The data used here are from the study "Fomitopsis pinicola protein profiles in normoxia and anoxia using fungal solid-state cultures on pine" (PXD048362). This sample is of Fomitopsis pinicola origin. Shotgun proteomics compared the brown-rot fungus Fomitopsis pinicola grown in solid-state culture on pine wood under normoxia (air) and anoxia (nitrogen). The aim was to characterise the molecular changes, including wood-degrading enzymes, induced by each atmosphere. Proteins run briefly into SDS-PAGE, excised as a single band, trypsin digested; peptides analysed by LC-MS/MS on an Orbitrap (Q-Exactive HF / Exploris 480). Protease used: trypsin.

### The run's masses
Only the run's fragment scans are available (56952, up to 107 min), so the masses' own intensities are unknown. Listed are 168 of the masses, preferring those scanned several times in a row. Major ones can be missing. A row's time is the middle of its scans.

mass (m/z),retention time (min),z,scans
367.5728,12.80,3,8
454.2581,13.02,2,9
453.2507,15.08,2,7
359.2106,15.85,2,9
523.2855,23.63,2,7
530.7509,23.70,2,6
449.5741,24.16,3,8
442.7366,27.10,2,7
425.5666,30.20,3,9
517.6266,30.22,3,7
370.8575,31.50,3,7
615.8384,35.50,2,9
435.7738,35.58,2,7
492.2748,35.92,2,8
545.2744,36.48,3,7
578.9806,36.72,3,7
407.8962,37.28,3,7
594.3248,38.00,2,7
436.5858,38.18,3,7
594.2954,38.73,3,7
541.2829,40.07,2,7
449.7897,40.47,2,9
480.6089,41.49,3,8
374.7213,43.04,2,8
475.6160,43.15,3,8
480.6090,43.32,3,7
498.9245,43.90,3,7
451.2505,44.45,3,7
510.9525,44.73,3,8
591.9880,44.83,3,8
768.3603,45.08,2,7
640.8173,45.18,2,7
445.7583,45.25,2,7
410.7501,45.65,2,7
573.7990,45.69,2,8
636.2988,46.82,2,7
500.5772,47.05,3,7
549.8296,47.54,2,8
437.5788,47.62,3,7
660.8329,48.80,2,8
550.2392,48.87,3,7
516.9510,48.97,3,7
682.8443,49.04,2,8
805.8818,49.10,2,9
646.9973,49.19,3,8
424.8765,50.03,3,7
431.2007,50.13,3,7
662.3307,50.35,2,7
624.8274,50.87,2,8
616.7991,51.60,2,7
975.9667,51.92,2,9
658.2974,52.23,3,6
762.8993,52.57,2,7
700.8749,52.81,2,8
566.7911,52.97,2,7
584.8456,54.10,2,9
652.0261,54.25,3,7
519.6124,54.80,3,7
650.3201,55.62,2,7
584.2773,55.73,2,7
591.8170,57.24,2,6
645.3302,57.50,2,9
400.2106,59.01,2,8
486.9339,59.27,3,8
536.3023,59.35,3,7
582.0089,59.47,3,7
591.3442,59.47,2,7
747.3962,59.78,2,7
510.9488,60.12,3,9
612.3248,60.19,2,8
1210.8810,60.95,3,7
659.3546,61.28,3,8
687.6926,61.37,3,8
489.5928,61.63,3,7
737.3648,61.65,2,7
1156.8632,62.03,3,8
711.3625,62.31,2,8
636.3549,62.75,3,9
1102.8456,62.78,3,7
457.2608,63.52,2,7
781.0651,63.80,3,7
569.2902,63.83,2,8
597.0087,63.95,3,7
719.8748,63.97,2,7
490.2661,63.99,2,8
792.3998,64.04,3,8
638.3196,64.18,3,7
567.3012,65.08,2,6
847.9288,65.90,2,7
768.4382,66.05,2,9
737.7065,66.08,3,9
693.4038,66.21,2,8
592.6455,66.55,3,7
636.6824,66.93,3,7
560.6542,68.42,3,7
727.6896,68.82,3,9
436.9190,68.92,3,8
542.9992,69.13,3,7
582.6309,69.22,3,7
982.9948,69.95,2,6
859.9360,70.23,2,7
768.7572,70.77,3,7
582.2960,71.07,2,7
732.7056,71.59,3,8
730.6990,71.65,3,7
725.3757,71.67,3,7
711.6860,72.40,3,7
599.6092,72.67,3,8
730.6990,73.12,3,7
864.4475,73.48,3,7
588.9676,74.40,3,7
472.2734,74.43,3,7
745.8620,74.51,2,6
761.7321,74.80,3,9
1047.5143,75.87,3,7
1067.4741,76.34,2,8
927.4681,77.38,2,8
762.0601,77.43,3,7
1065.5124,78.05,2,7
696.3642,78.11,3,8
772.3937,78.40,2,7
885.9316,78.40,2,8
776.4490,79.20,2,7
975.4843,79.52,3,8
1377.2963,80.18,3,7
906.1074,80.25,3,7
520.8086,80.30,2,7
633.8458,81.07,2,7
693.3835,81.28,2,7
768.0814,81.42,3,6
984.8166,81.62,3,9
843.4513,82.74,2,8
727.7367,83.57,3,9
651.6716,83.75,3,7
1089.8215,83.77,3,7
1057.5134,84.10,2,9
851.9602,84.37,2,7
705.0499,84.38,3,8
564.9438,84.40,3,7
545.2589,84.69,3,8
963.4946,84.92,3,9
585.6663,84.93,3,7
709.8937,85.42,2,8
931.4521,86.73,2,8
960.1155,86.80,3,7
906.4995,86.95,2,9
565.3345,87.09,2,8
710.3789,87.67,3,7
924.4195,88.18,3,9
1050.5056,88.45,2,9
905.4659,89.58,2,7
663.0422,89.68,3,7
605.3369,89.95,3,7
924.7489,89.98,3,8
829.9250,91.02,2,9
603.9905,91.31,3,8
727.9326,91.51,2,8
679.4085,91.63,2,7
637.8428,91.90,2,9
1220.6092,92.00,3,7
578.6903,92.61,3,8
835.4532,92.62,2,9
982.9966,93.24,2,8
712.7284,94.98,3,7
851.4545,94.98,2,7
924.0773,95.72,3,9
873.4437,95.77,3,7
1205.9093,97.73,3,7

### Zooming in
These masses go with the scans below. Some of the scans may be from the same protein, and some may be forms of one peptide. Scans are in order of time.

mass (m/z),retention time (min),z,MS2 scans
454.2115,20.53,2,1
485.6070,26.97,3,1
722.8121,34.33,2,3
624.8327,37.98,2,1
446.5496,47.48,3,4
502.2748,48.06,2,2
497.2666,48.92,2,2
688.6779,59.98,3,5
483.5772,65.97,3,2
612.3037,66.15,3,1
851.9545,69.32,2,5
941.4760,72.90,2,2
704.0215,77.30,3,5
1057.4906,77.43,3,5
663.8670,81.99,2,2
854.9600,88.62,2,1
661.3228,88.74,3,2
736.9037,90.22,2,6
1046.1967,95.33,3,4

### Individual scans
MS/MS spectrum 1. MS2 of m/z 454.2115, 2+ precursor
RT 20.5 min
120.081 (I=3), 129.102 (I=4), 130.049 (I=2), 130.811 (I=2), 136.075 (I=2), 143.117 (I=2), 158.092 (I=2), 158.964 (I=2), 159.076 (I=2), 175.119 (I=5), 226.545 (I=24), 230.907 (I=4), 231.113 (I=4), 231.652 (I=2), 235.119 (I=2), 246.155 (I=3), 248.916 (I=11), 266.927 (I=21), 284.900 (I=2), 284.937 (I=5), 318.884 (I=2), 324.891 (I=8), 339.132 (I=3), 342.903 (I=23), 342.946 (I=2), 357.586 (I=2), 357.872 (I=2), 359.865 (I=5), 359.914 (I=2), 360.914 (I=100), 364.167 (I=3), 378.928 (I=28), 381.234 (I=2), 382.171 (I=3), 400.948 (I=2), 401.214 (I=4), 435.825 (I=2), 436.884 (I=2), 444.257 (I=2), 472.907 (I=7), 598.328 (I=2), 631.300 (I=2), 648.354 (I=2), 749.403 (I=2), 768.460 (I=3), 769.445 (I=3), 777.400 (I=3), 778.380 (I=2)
Matched peaks: immonium F = 120.081, y1-NH3 = 158.092, y1 = 175.119, y3 = 401.214, y5 = 631.300, y6 = 778.380
Sequence: EFETPER, 90%
Protein: Nucleolar protein 58 (FOMPIDRAFT_1159146, S8FXZ5, Fomitopsis schrenkii)

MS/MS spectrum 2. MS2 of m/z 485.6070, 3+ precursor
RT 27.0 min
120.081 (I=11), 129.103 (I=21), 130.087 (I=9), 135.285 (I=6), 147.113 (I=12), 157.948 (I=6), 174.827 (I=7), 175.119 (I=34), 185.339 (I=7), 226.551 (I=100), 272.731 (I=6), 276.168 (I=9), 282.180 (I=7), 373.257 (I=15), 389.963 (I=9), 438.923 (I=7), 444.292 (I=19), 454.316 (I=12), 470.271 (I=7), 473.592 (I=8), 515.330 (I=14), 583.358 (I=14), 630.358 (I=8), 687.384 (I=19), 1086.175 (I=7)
Matched peaks: y1 = 175.119, y3 = 373.257, y4 = 444.292, b4 = 454.316, int(RALE) = 470.271, y5 = 515.330, b5 = 583.358, y6 = 630.358, y7 = 687.384
Sequence: LRALEGQGDAAVVR, 99%
Protein: Nucleolar protein 58 (FOMPIDRAFT_1159146, S8FXZ5, Fomitopsis schrenkii)

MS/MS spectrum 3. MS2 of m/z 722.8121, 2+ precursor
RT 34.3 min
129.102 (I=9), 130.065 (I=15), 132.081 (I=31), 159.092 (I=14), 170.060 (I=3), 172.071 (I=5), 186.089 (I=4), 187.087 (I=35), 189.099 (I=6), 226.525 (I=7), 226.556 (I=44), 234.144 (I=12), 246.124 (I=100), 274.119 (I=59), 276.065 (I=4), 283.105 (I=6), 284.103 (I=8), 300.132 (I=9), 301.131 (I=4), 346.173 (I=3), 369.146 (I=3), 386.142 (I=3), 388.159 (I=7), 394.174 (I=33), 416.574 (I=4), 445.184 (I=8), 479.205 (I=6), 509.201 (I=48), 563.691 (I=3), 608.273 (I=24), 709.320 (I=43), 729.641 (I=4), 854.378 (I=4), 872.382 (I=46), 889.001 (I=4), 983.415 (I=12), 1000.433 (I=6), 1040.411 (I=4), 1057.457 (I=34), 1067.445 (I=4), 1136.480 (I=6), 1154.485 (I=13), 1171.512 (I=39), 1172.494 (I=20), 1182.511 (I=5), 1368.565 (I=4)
Matched peaks: y1-H2O = 129.102, immonium W = 159.092, int(NG) = 172.071, int(GQ) = 186.089, y2 = 234.144, a2 = 246.124, b2 = 274.119, int(DC(+57.02)) = 276.065, int(NGQ) = 300.132, int(WN) = 301.131, b3 = 388.159, y3 = 394.174, b4 = 445.184, y4 = 509.201, y5 = 608.273, y6 = 709.320, y7-H2O = 854.378, y7 = 872.382, y8-NH3 = 983.415, y8 = 1000.433, y9 = 1057.457, y10-NH3 = 1154.485, y10 = 1171.512
Sequence: SWNGQYTVDC(+57.02)SK, 99%
Protein: Peptidase A1 domain-containing protein (FOMPIDRAFT_1022337, S8EKF6, Fomitopsis schrenkii)

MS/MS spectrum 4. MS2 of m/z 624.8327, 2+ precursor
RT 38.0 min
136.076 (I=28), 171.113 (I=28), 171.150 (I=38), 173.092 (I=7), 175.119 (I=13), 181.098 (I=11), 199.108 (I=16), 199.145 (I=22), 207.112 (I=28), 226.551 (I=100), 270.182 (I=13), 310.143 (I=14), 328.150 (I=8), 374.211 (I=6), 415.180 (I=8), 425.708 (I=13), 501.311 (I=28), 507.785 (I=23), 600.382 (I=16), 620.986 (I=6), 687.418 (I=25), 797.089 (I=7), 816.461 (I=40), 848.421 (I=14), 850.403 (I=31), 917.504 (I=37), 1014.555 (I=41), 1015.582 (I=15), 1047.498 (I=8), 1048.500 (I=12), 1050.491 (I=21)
Matched peaks: immonium Y = 136.076, int(VA) = 171.113, int(VV-CO) = 171.150, y1 = 175.119, int(PT-H2O) = 181.098, int(PT) = 199.108, int(VV) = 199.145, a2 = 207.112, int(VVA) = 270.182, int(PTE-H2O) = 310.143, int(PTE) = 328.150, int(PTES) = 415.180, y5 = 501.311, y10²⁺ = 507.785, y6 = 600.382, y7 = 687.418, y8 = 816.461, y9 = 917.504, y10 = 1014.555
Sequence: AYPTESVGVVAR, 99%
Protein: UDP-N-acetylglucosamine diphosphorylase (FOMPIDRAFT_1150677, S8DVN1, Fomitopsis schrenkii)

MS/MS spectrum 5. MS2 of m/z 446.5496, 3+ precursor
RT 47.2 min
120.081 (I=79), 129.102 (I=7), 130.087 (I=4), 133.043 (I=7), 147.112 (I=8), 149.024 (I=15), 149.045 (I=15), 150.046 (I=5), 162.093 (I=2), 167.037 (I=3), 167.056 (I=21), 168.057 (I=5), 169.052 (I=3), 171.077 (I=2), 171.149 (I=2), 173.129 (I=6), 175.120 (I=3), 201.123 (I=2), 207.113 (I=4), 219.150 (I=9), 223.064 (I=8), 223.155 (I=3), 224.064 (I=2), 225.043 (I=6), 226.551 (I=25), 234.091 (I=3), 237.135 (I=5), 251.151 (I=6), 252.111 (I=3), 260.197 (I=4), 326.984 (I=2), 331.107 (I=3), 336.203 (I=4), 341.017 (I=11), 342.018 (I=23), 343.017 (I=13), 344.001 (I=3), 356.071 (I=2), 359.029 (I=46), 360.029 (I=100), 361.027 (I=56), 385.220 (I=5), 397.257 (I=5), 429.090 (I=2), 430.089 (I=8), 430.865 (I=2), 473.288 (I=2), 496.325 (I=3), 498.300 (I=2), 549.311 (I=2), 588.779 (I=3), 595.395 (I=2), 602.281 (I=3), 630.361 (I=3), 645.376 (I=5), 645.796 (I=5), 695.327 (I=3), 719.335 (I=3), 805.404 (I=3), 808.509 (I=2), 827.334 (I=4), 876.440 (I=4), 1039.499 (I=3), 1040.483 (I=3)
Matched peaks: immonium F = 120.081, y1-H2O = 129.102, y1-NH3 = 130.087, a1 = 133.043, y1 = 147.112, a2 = 234.091, b3-H2O = 331.107, y3 = 385.220, y4 = 498.300, y5 = 645.376, y6 = 805.404, y7 = 876.440
Sequence: C(+57.02)TSIAC(+57.02)FLHTK, 99%
Protein: Peptidase A1 domain-containing protein (FOMPIDRAFT_1022337, S8EKF6, Fomitopsis schrenkii)

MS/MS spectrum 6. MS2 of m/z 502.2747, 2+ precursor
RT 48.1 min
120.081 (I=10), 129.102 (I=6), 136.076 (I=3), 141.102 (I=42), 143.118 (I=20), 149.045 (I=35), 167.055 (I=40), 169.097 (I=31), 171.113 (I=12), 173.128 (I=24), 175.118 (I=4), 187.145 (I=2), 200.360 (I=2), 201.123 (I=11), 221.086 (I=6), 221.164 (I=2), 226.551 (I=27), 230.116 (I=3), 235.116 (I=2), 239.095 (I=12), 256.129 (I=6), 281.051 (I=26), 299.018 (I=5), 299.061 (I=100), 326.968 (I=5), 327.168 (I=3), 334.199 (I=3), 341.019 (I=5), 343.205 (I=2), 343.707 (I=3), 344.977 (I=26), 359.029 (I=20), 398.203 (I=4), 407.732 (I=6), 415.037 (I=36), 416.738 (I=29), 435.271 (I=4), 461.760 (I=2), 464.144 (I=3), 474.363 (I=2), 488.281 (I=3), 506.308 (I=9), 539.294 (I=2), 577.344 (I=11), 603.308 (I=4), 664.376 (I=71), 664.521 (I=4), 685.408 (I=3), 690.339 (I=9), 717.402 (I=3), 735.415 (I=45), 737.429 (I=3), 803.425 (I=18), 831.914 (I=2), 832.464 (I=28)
Matched peaks: a2 = 173.128, y1 = 175.118, b2 = 201.123, y4 = 488.281, y5 = 603.308, y6 = 690.339, y7 = 803.425
Sequence: TVLSDLAER, 90%
Protein: UDP-N-acetylglucosamine diphosphorylase (FOMPIDRAFT_1150677, S8DVN1, Fomitopsis schrenkii)

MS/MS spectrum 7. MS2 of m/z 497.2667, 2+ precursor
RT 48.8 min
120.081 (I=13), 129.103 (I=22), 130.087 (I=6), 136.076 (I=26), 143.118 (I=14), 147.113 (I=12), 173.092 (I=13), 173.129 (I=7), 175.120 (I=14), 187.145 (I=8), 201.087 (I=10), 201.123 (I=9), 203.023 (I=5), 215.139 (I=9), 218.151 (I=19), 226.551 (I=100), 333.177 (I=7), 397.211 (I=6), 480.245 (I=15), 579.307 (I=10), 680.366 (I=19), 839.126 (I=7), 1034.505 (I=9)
Matched peaks: immonium F = 120.081, y1-H2O = 129.103, y1-NH3 = 130.087, y1 = 147.113, a2 = 173.092, b2 = 201.087, y2-NH3 = 201.123, y2 = 218.151, y3 = 333.177, b4-H2O = 397.211, y4 = 480.245, y5 = 579.307, y6 = 680.366
Sequence: EALTVFDAK, 99%
Protein: Nucleolar protein 58 (FOMPIDRAFT_1159146, S8FXZ5, Fomitopsis schrenkii)

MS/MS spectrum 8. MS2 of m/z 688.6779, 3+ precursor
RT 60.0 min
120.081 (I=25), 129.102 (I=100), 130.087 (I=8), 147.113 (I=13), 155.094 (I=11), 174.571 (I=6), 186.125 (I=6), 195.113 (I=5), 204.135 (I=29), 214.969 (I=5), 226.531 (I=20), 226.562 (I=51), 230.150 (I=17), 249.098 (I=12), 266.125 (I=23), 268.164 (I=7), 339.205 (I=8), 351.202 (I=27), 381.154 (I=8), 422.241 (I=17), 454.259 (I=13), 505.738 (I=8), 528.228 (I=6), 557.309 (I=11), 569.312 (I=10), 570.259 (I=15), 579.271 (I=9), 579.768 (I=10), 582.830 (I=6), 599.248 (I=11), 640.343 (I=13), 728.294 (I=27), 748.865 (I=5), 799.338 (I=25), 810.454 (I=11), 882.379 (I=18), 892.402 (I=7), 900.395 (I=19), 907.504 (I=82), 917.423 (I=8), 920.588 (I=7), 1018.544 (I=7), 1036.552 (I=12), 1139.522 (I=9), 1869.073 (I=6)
Matched peaks: immonium F = 120.081, y1-H2O = 129.102, y1-NH3 = 130.087, y1 = 147.113, y2-H2O = 186.125, y2 = 204.135, int(TK) = 230.150, b2-NH3 = 249.098, b2 = 266.125, int(PGL) = 268.164, int(PGLA) = 339.205, y3 = 351.202, b3 = 381.154, y4 = 422.241, y9²⁺ = 454.259, b9-H2O²⁺ = 505.738, b4 = 528.228, int(PGLAFA) = 557.309, y5 = 569.312, b10-H2O²⁺ = 570.259, b10²⁺ = 579.271, b10²⁺+i = 579.768, y11²⁺ = 582.830, b5 = 599.248, y6 = 640.343, b6 = 728.294, b7 = 799.338, y8 = 810.454, b8-H2O = 882.379, b8 = 900.395, y9 = 907.504, y10-H2O = 1018.544, y10 = 1036.552, b10-H2O = 1139.522
Sequence: HQDFAEATKEPGLAFAFGK, 99%
Protein: Peptidase A1 domain-containing protein (FOMPIDRAFT_1022337, S8EKF6, Fomitopsis schrenkii)

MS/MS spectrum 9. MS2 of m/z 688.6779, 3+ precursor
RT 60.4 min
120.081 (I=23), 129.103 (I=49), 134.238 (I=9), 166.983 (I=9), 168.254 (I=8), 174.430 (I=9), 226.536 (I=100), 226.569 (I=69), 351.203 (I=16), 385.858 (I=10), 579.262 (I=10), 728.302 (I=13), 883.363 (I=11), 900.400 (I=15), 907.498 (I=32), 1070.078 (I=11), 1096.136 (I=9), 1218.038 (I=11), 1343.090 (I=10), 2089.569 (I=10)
Same precursor as scan 8 and at about the same time. Shared peaks include scan 8's b6, b8, b10²⁺, y3 and y9.
Matched peaks: immonium F = 120.081, y1-H2O = 129.103, y3 = 351.203, b10²⁺ = 579.262, b6 = 728.302, b8-NH3 = 883.363, b8 = 900.400, y9 = 907.498
Sequence: HQDFAEATKEPGLAFAFGK, 60%
Protein: Peptidase A1 domain-containing protein (FOMPIDRAFT_1022337, S8EKF6, Fomitopsis schrenkii), if the peptide is right

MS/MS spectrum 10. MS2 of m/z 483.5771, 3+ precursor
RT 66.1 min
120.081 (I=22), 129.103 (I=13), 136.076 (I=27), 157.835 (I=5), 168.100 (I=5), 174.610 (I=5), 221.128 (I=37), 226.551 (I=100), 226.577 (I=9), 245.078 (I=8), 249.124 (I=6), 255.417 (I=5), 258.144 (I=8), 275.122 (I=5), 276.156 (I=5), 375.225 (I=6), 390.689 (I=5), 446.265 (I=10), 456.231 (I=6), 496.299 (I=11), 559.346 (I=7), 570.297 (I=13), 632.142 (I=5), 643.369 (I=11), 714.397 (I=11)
Matched peaks: immonium F = 120.081, a2 = 221.128, b2 = 249.124, y4 = 496.299, y5 = 643.369, y6 = 714.397
Sequence: TFEDELAFHIAR, 90%
Protein: UDP-N-acetylglucosamine diphosphorylase (FOMPIDRAFT_1150677, S8DVN1, Fomitopsis schrenkii)

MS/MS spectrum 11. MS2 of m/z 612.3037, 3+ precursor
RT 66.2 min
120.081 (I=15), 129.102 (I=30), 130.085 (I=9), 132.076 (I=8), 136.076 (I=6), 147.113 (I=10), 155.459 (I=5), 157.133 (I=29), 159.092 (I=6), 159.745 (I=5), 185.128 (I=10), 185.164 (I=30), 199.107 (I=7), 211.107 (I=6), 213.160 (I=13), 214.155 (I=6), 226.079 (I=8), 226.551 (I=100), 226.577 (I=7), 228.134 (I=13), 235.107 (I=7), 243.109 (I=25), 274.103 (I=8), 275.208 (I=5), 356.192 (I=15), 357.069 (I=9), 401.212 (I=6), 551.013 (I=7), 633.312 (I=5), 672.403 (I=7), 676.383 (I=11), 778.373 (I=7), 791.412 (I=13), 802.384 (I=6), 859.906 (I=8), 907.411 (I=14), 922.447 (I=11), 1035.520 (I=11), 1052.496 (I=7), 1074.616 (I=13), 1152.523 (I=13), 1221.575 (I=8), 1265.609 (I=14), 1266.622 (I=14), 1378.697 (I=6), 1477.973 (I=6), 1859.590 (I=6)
Matched peaks: immonium F = 120.081, immonium W = 159.092, b2-NH3 = 211.107, b2 = 228.134, y3 = 401.212, y6 = 778.373, y14-NH3²⁺ = 859.906, y7 = 907.411, y8 = 1035.520, y9 = 1221.575
Sequence: VQSADLWKEFETPER, 90%
Protein: Nucleolar protein 58 (FOMPIDRAFT_1159146, S8FXZ5, Fomitopsis schrenkii)
Likely also present: VLNQILTEMDGMNVKK, 3+, precursor 611.66. Ions: y1 = 147.113, b2 = 213.160, y2 = 275.208, y6 = 676.383, y7 = 791.412, y8 = 922.447, y12 = 1378.697

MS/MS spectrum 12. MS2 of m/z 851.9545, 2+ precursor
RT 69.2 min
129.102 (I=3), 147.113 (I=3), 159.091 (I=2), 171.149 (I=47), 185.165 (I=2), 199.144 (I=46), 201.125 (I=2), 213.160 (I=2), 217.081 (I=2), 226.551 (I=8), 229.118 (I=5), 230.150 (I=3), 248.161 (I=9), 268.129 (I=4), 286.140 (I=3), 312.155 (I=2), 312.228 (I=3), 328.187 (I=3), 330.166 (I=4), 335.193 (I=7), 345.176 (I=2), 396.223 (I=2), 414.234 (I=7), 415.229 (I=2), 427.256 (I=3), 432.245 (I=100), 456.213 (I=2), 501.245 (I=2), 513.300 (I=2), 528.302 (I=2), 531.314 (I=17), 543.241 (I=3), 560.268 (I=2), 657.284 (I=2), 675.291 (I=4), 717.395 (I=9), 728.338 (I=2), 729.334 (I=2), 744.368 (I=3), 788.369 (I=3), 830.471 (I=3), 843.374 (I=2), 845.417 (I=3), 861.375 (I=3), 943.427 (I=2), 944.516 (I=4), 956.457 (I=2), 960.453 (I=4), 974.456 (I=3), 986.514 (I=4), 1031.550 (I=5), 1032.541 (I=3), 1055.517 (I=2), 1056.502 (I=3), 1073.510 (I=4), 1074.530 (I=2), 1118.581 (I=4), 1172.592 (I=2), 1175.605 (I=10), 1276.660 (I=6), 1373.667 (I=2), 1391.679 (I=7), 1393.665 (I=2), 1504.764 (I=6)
Matched peaks: y1-H2O = 129.102, y1 = 147.113, immonium W = 159.091, a2 = 171.149, int(VL-CO) = 185.165, b2 = 199.144, int(LD-CO) = 201.125, int(VL) = 213.160, int(DT) = 217.081, int(LD) = 229.118, y2-H2O = 230.150, y2 = 248.161, int(PST-H2O) = 268.129, int(PST) = 286.140, int(LDT-H2O) = 312.155, b3 = 312.228, int(VLD) = 328.187, int(LDT) = 330.166, y3 = 335.193, y4-H2O = 414.234, b4 = 427.256, y4 = 432.245, int(SNLW) = 501.245, y5-H2O = 513.300, b5 = 528.302, y5 = 531.314, y6 = 717.395, y14-NH3²⁺ = 744.368, y7 = 830.471, y8 = 944.516, b10 = 986.514, y9 = 1031.550, y10 = 1118.581, b11 = 1172.592, y11 = 1175.605, y12 = 1276.660, y13-H2O = 1373.667, y13 = 1391.679, y14 = 1504.764
Sequence: VVLDTGSSNLWVPSTK, 99%
Protein: Peptidase A1 domain-containing protein (FOMPIDRAFT_1022337, S8EKF6, Fomitopsis schrenkii)

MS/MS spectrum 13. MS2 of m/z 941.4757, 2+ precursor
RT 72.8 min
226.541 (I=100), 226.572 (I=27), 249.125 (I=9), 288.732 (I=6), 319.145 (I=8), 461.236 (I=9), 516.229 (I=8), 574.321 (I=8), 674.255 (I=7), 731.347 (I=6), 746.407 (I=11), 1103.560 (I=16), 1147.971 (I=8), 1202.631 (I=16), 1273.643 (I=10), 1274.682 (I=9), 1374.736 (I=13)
Matched peaks: b2 = 249.125, y4 = 461.236, y5 = 574.321, y7 = 746.407, y10 = 1103.560, y11 = 1202.631
Sequence: FTSTATAVEDITALQEGK, 90%
Protein: Nucleolar protein 58 (FOMPIDRAFT_1159146, S8FXZ5, Fomitopsis schrenkii)

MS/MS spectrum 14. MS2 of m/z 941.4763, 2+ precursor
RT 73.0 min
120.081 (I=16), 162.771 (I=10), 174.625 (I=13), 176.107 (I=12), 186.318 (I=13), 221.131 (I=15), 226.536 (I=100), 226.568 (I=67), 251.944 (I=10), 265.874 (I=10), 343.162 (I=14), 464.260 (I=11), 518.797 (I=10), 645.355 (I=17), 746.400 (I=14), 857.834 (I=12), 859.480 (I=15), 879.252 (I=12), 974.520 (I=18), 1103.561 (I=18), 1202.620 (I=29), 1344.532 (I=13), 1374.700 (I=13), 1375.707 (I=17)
Same precursor as scan 13 and at about the same time. Shared peaks include that scan's y7, y10 and y11.
Matched peaks: immonium F = 120.081, a2 = 221.131, y6 = 645.355, y7 = 746.400, y8 = 859.480, y9 = 974.520, y10 = 1103.561, y11 = 1202.620, y13 = 1374.700, y13+i = 1375.707
Sequence: FTSTATAVEDITALQEGK, 90%
Protein: Nucleolar protein 58 (FOMPIDRAFT_1159146, S8FXZ5, Fomitopsis schrenkii)

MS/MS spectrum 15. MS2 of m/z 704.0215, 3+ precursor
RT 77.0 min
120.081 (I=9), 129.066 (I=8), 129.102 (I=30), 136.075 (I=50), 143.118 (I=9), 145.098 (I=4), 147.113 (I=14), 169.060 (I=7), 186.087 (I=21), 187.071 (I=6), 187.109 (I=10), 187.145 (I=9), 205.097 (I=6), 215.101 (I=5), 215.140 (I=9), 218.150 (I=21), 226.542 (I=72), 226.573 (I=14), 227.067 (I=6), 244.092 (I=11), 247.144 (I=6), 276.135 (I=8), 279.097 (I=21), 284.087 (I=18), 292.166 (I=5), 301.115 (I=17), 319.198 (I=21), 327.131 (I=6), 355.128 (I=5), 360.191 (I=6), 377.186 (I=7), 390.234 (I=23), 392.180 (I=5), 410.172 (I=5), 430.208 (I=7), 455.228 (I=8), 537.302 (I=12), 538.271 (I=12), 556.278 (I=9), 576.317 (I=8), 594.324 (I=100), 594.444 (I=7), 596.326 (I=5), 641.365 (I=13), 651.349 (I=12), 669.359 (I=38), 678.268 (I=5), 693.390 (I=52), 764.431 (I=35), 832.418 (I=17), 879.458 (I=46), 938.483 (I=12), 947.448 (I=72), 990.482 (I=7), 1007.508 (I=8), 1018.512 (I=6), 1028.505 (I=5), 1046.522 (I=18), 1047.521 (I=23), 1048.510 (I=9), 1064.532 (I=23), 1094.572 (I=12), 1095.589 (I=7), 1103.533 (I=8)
Matched peaks: immonium F = 120.081, y1-H2O = 129.102, immonium Y = 136.075, y1 = 147.113, int(GQ) = 186.087, int(DA) = 187.071, y4-NH3²⁺ = 187.109, int(TI-CO) = 187.145, int(GF) = 205.097, int(DV) = 215.101, int(TI) = 215.140, y2 = 218.150, int(QD) = 244.092, int(GFA) = 276.135, int(YD) = 279.097, b2 = 292.166, int(GQD) = 301.115, y3 = 319.198, int(YY) = 327.131, y4 = 390.234, int(IYD) = 392.180, b3 = 455.228, y5 = 537.302, b4-H2O = 538.271, b4 = 556.278, y6-H2O = 576.317, y6 = 594.324, a5 = 641.365, b5-H2O = 651.349, b5 = 669.359, y7 = 693.390, y8 = 764.431, b6 = 832.418, y9 = 879.458, b7 = 947.448, y10-NH3 = 990.482, y10 = 1007.508, b8-H2O = 1028.505, b8 = 1046.522, y11-NH3 = 1047.521, y11 = 1064.532, b9 = 1103.533
Sequence: KYYTIYDVGQDAVGFATAK, 99%
Protein: Peptidase A1 domain-containing protein (FOMPIDRAFT_1022337, S8EKF6, Fomitopsis schrenkii)

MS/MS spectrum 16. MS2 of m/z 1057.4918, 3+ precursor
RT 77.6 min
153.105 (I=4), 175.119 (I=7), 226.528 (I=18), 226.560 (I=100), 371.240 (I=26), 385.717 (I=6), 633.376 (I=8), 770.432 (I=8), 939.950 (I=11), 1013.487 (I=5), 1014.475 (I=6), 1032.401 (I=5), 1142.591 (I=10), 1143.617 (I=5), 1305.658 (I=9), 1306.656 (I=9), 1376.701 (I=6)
Matched peaks: b2-H2O = 153.105, y1 = 175.119, y3 = 371.240, y6²⁺ = 385.717, y5 = 633.376, y6 = 770.432, y18²⁺ = 939.950, y19²⁺ = 1013.487, b11 = 1032.401, y10 = 1142.591, y11 = 1305.658, y11+i = 1306.656, y12 = 1376.701
Sequence: LGSSEEDGGEAIFGGVDSSAYSGDIHYVPVR, 90%
Protein: Peptidase A1 domain-containing protein (FOMPIDRAFT_1022337, S8EKF6, Fomitopsis schrenkii)

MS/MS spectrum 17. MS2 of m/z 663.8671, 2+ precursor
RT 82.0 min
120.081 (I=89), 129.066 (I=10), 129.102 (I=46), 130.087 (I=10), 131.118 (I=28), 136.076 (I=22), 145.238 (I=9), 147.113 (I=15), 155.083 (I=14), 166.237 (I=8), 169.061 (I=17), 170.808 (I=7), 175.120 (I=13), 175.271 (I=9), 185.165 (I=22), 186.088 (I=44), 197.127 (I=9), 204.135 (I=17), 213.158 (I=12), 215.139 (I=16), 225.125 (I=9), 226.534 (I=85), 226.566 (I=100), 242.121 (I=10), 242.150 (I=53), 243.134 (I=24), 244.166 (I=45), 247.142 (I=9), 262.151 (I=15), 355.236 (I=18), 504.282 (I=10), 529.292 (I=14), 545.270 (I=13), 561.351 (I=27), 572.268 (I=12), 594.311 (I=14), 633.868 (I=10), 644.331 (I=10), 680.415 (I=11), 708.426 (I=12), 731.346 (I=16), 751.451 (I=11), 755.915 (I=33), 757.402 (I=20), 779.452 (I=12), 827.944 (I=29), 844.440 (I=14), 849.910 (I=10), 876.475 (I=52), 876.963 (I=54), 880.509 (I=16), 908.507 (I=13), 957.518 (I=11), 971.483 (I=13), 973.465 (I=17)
Matched peaks: y1-H2O = 129.102, y1-NH3 = 130.087, y1 = 147.113, b2-NH3 = 169.061, b2 = 186.088, y2 = 244.166, y5 = 529.292, y6 = 644.331, y7 = 757.402, y9 = 957.518
Sequence: GQLASLLDGLDPK, 98%
Protein: Nucleolar protein 58 (FOMPIDRAFT_1159146, S8FXZ5, Fomitopsis schrenkii)

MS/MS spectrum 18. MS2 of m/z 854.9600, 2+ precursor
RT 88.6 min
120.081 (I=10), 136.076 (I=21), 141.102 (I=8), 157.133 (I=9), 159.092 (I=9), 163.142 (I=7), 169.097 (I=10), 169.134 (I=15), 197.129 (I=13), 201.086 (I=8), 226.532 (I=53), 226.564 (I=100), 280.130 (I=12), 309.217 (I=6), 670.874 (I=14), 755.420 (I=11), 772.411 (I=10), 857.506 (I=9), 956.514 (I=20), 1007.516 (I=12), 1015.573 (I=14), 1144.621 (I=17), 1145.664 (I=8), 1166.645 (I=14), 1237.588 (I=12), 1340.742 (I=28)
Matched peaks: b2 = 201.086, b3-H2O = 280.130, y13²⁺ = 670.874, y8 = 857.506, y10 = 1015.573, y11 = 1144.621, y13 = 1340.742
Sequence: EAPAPVESALQAALDVK, 90%
Protein: Nucleolar protein 58 (FOMPIDRAFT_1159146, S8FXZ5, Fomitopsis schrenkii)

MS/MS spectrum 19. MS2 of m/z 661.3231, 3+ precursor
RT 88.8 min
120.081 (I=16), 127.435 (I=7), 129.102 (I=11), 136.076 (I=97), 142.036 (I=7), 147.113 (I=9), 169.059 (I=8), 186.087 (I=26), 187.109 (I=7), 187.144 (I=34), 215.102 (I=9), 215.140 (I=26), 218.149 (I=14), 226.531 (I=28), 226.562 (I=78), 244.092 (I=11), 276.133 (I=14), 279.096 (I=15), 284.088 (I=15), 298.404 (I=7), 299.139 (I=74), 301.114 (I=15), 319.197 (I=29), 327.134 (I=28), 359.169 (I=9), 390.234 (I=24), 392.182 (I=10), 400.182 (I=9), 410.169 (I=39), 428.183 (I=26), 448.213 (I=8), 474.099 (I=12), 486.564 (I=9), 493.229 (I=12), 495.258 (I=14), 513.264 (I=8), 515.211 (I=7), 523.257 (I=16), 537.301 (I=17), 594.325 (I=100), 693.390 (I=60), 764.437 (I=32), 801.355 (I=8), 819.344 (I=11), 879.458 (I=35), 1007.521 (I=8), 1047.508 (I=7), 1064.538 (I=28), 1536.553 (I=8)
Compared with scan 15, this peptide measures about 128.10 Da lighter. Shared peaks include scan 15's y4, y5, y6, y7, y8, y9, y10 and y11. Shifted by that mass: that scan's b3 to 327.134 (b2 here), b4 to 428.183 (b3 here), b7 to 819.344 (b6 here).
Matched peaks: immonium F = 120.081, y1-H2O = 129.102, immonium Y = 136.076, y1 = 147.113, int(GQ) = 186.087, y4-NH3²⁺ = 187.109, int(TI-CO) = 187.144, int(DV) = 215.102, int(TI) = 215.140, y2 = 218.149, int(QD) = 244.092, int(GFA) = 276.133, int(YD) = 279.096, a2 = 299.139, int(GQD) = 301.114, y3 = 319.197, b2 = 327.134, y4 = 390.234, int(IYD) = 392.182, a3 = 400.182, b3-H2O = 410.169, b3 = 428.183, int(TIYD) = 493.229, y10-H2O²⁺ = 495.258, b4-H2O = 523.257, y5 = 537.301, y6 = 594.325, y7 = 693.390, y8 = 764.437, b6-H2O = 801.355, b6 = 819.344, y9 = 879.458, y10 = 1007.521, y11-NH3 = 1047.508, y11 = 1064.538
Sequence: YYTIYDVGQDAVGFATAK, 99%
Protein: Peptidase A1 domain-containing protein (FOMPIDRAFT_1022337, S8EKF6, Fomitopsis schrenkii)

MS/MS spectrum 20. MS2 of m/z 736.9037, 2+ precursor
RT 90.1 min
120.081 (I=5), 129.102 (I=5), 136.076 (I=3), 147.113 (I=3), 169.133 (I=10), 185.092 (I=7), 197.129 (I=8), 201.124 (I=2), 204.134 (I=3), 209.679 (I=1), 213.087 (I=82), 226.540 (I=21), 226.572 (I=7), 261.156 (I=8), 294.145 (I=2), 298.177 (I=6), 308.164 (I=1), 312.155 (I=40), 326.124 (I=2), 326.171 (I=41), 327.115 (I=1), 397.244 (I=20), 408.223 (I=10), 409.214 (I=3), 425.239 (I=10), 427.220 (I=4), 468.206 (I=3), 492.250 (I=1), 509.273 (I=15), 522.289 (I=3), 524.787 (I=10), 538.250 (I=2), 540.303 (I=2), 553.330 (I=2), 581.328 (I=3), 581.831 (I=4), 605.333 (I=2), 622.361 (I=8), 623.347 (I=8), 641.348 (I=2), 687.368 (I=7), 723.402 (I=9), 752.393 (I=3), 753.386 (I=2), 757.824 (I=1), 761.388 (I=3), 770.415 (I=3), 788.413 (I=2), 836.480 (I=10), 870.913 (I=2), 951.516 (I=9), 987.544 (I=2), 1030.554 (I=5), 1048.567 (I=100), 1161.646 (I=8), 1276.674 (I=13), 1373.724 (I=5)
Matched peaks: immonium F = 120.081, y1-H2O = 129.102, y1 = 147.113, a2 = 169.133, int(PD-CO) = 185.092, b2 = 197.129, y2 = 204.134, int(PD) = 213.087, y3 = 261.156, b3-H2O = 294.145, b3 = 312.155, int(PDL) = 326.171, a4 = 397.244, y4 = 408.223, b4 = 425.239, int(PDLT) = 427.220, y5-NH3 = 492.250, y5 = 509.273, b5 = 522.289, y10²⁺ = 524.787, int(PDLPD) = 538.250, int(PDLTL) = 540.303, y11²⁺ = 581.328, y11²⁺+i = 581.831, y6-NH3 = 605.333, y6 = 622.361, int(PDLTLT) = 641.348, y13²⁺ = 687.368, y7 = 723.402, y8 = 836.480, y9 = 951.516, y10-H2O = 1030.554, y10 = 1048.567, y11 = 1161.646, y12 = 1276.674, y13 = 1373.724
Sequence: VPDLPDLTLTFGGK, 99%
Protein: Peptidase A1 domain-containing protein (FOMPIDRAFT_1022337, S8EKF6, Fomitopsis schrenkii)

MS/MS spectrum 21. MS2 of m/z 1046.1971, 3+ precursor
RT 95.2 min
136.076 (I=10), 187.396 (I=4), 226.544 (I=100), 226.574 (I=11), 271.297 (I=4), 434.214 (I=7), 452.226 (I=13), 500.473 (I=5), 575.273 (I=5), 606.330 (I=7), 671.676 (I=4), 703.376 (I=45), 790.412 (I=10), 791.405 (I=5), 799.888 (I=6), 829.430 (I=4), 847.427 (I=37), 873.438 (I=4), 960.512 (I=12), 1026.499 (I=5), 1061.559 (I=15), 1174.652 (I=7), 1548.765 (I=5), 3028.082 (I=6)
Matched peaks: immonium Y = 136.076, b5-H2O = 434.214, b5 = 452.226, y5 = 606.330, y6 = 703.376, y7 = 790.412, b15-NH3²⁺ = 799.888, y8-H2O = 829.430, y8 = 847.427, y9 = 960.512, b10 = 1026.499, y10 = 1061.559, y11 = 1174.652
Sequence: GGHTVPLSNYLNAQYFAEITLGSPPQSFK, 90%
Protein: Peptidase A1 domain-containing protein (FOMPIDRAFT_1022337, S8EKF6, Fomitopsis schrenkii)

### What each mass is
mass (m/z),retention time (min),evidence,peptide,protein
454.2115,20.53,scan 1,EFETPER,Nucleolar protein 58 (S8FXZ5)
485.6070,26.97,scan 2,LRALEGQGDAAVVR,Nucleolar protein 58 (S8FXZ5)
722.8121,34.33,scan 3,SWNGQYTVDC(+57.02)SK,Peptidase A1 domain-containing protein (S8EKF6)
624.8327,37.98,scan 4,AYPTESVGVVAR,UDP-N-acetylglucosamine diphosphorylase (S8DVN1)
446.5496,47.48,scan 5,C(+57.02)TSIAC(+57.02)FLHTK,Peptidase A1 domain-containing protein (S8EKF6)
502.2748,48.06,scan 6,TVLSDLAER,UDP-N-acetylglucosamine diphosphorylase (S8DVN1)
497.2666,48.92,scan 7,EALTVFDAK,Nucleolar protein 58 (S8FXZ5)
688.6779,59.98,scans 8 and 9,HQDFAEATKEPGLAFAFGK,Peptidase A1 domain-containing protein (S8EKF6)
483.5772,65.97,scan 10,TFEDELAFHIAR,UDP-N-acetylglucosamine diphosphorylase (S8DVN1)
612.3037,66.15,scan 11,VQSADLWKEFETPER,Nucleolar protein 58 (S8FXZ5)
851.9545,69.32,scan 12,VVLDTGSSNLWVPSTK,Peptidase A1 domain-containing protein (S8EKF6)
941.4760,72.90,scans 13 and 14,FTSTATAVEDITALQEGK,Nucleolar protein 58 (S8FXZ5)
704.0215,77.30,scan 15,KYYTIYDVGQDAVGFATAK,Peptidase A1 domain-containing protein (S8EKF6)
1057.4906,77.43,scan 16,LGSSEEDGGEAIFGGVDSSAYSGDIHYVPVR,Peptidase A1 domain-containing protein (S8EKF6)
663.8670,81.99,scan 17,GQLASLLDGLDPK,Nucleolar protein 58 (S8FXZ5)
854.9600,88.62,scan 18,EAPAPVESALQAALDVK,Nucleolar protein 58 (S8FXZ5)
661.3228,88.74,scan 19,YYTIYDVGQDAVGFATAK,Peptidase A1 domain-containing protein (S8EKF6)
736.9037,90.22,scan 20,VPDLPDLTLTFGGK,Peptidase A1 domain-containing protein (S8EKF6)
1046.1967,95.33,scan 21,GGHTVPLSNYLNAQYFAEITLGSPPQSFK,Peptidase A1 domain-containing protein (S8EKF6)

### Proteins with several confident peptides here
- Scans 1, 2, 7, 11, 13, 14, 17 and 18: 7 peptides of Nucleolar protein 58 (FOMPIDRAFT_1159146, S8FXZ5, Fomitopsis schrenkii). These scans cover residues 22-36, 49-66, 87-95, 122-134, 402-415 and 447-463 of its 570 residues.
- Scans 3, 5, 8, 12, 15, 16, 19, 20 and 21: 9 peptides of Peptidase A1 domain-containing protein (FOMPIDRAFT_1022337, S8EKF6, Fomitopsis schrenkii). These scans cover residues 90-145, 188-206, 245-275, 329-354 and 398-416 of its 416 residues. Scan 9 may belong here too.
- Scans 4, 6 and 10: 3 peptides of UDP-N-acetylglucosamine diphosphorylase (FOMPIDRAFT_1150677, S8DVN1, Fomitopsis schrenkii). These scans cover residues 243-251, 292-303 and 353-364 of its 491 residues.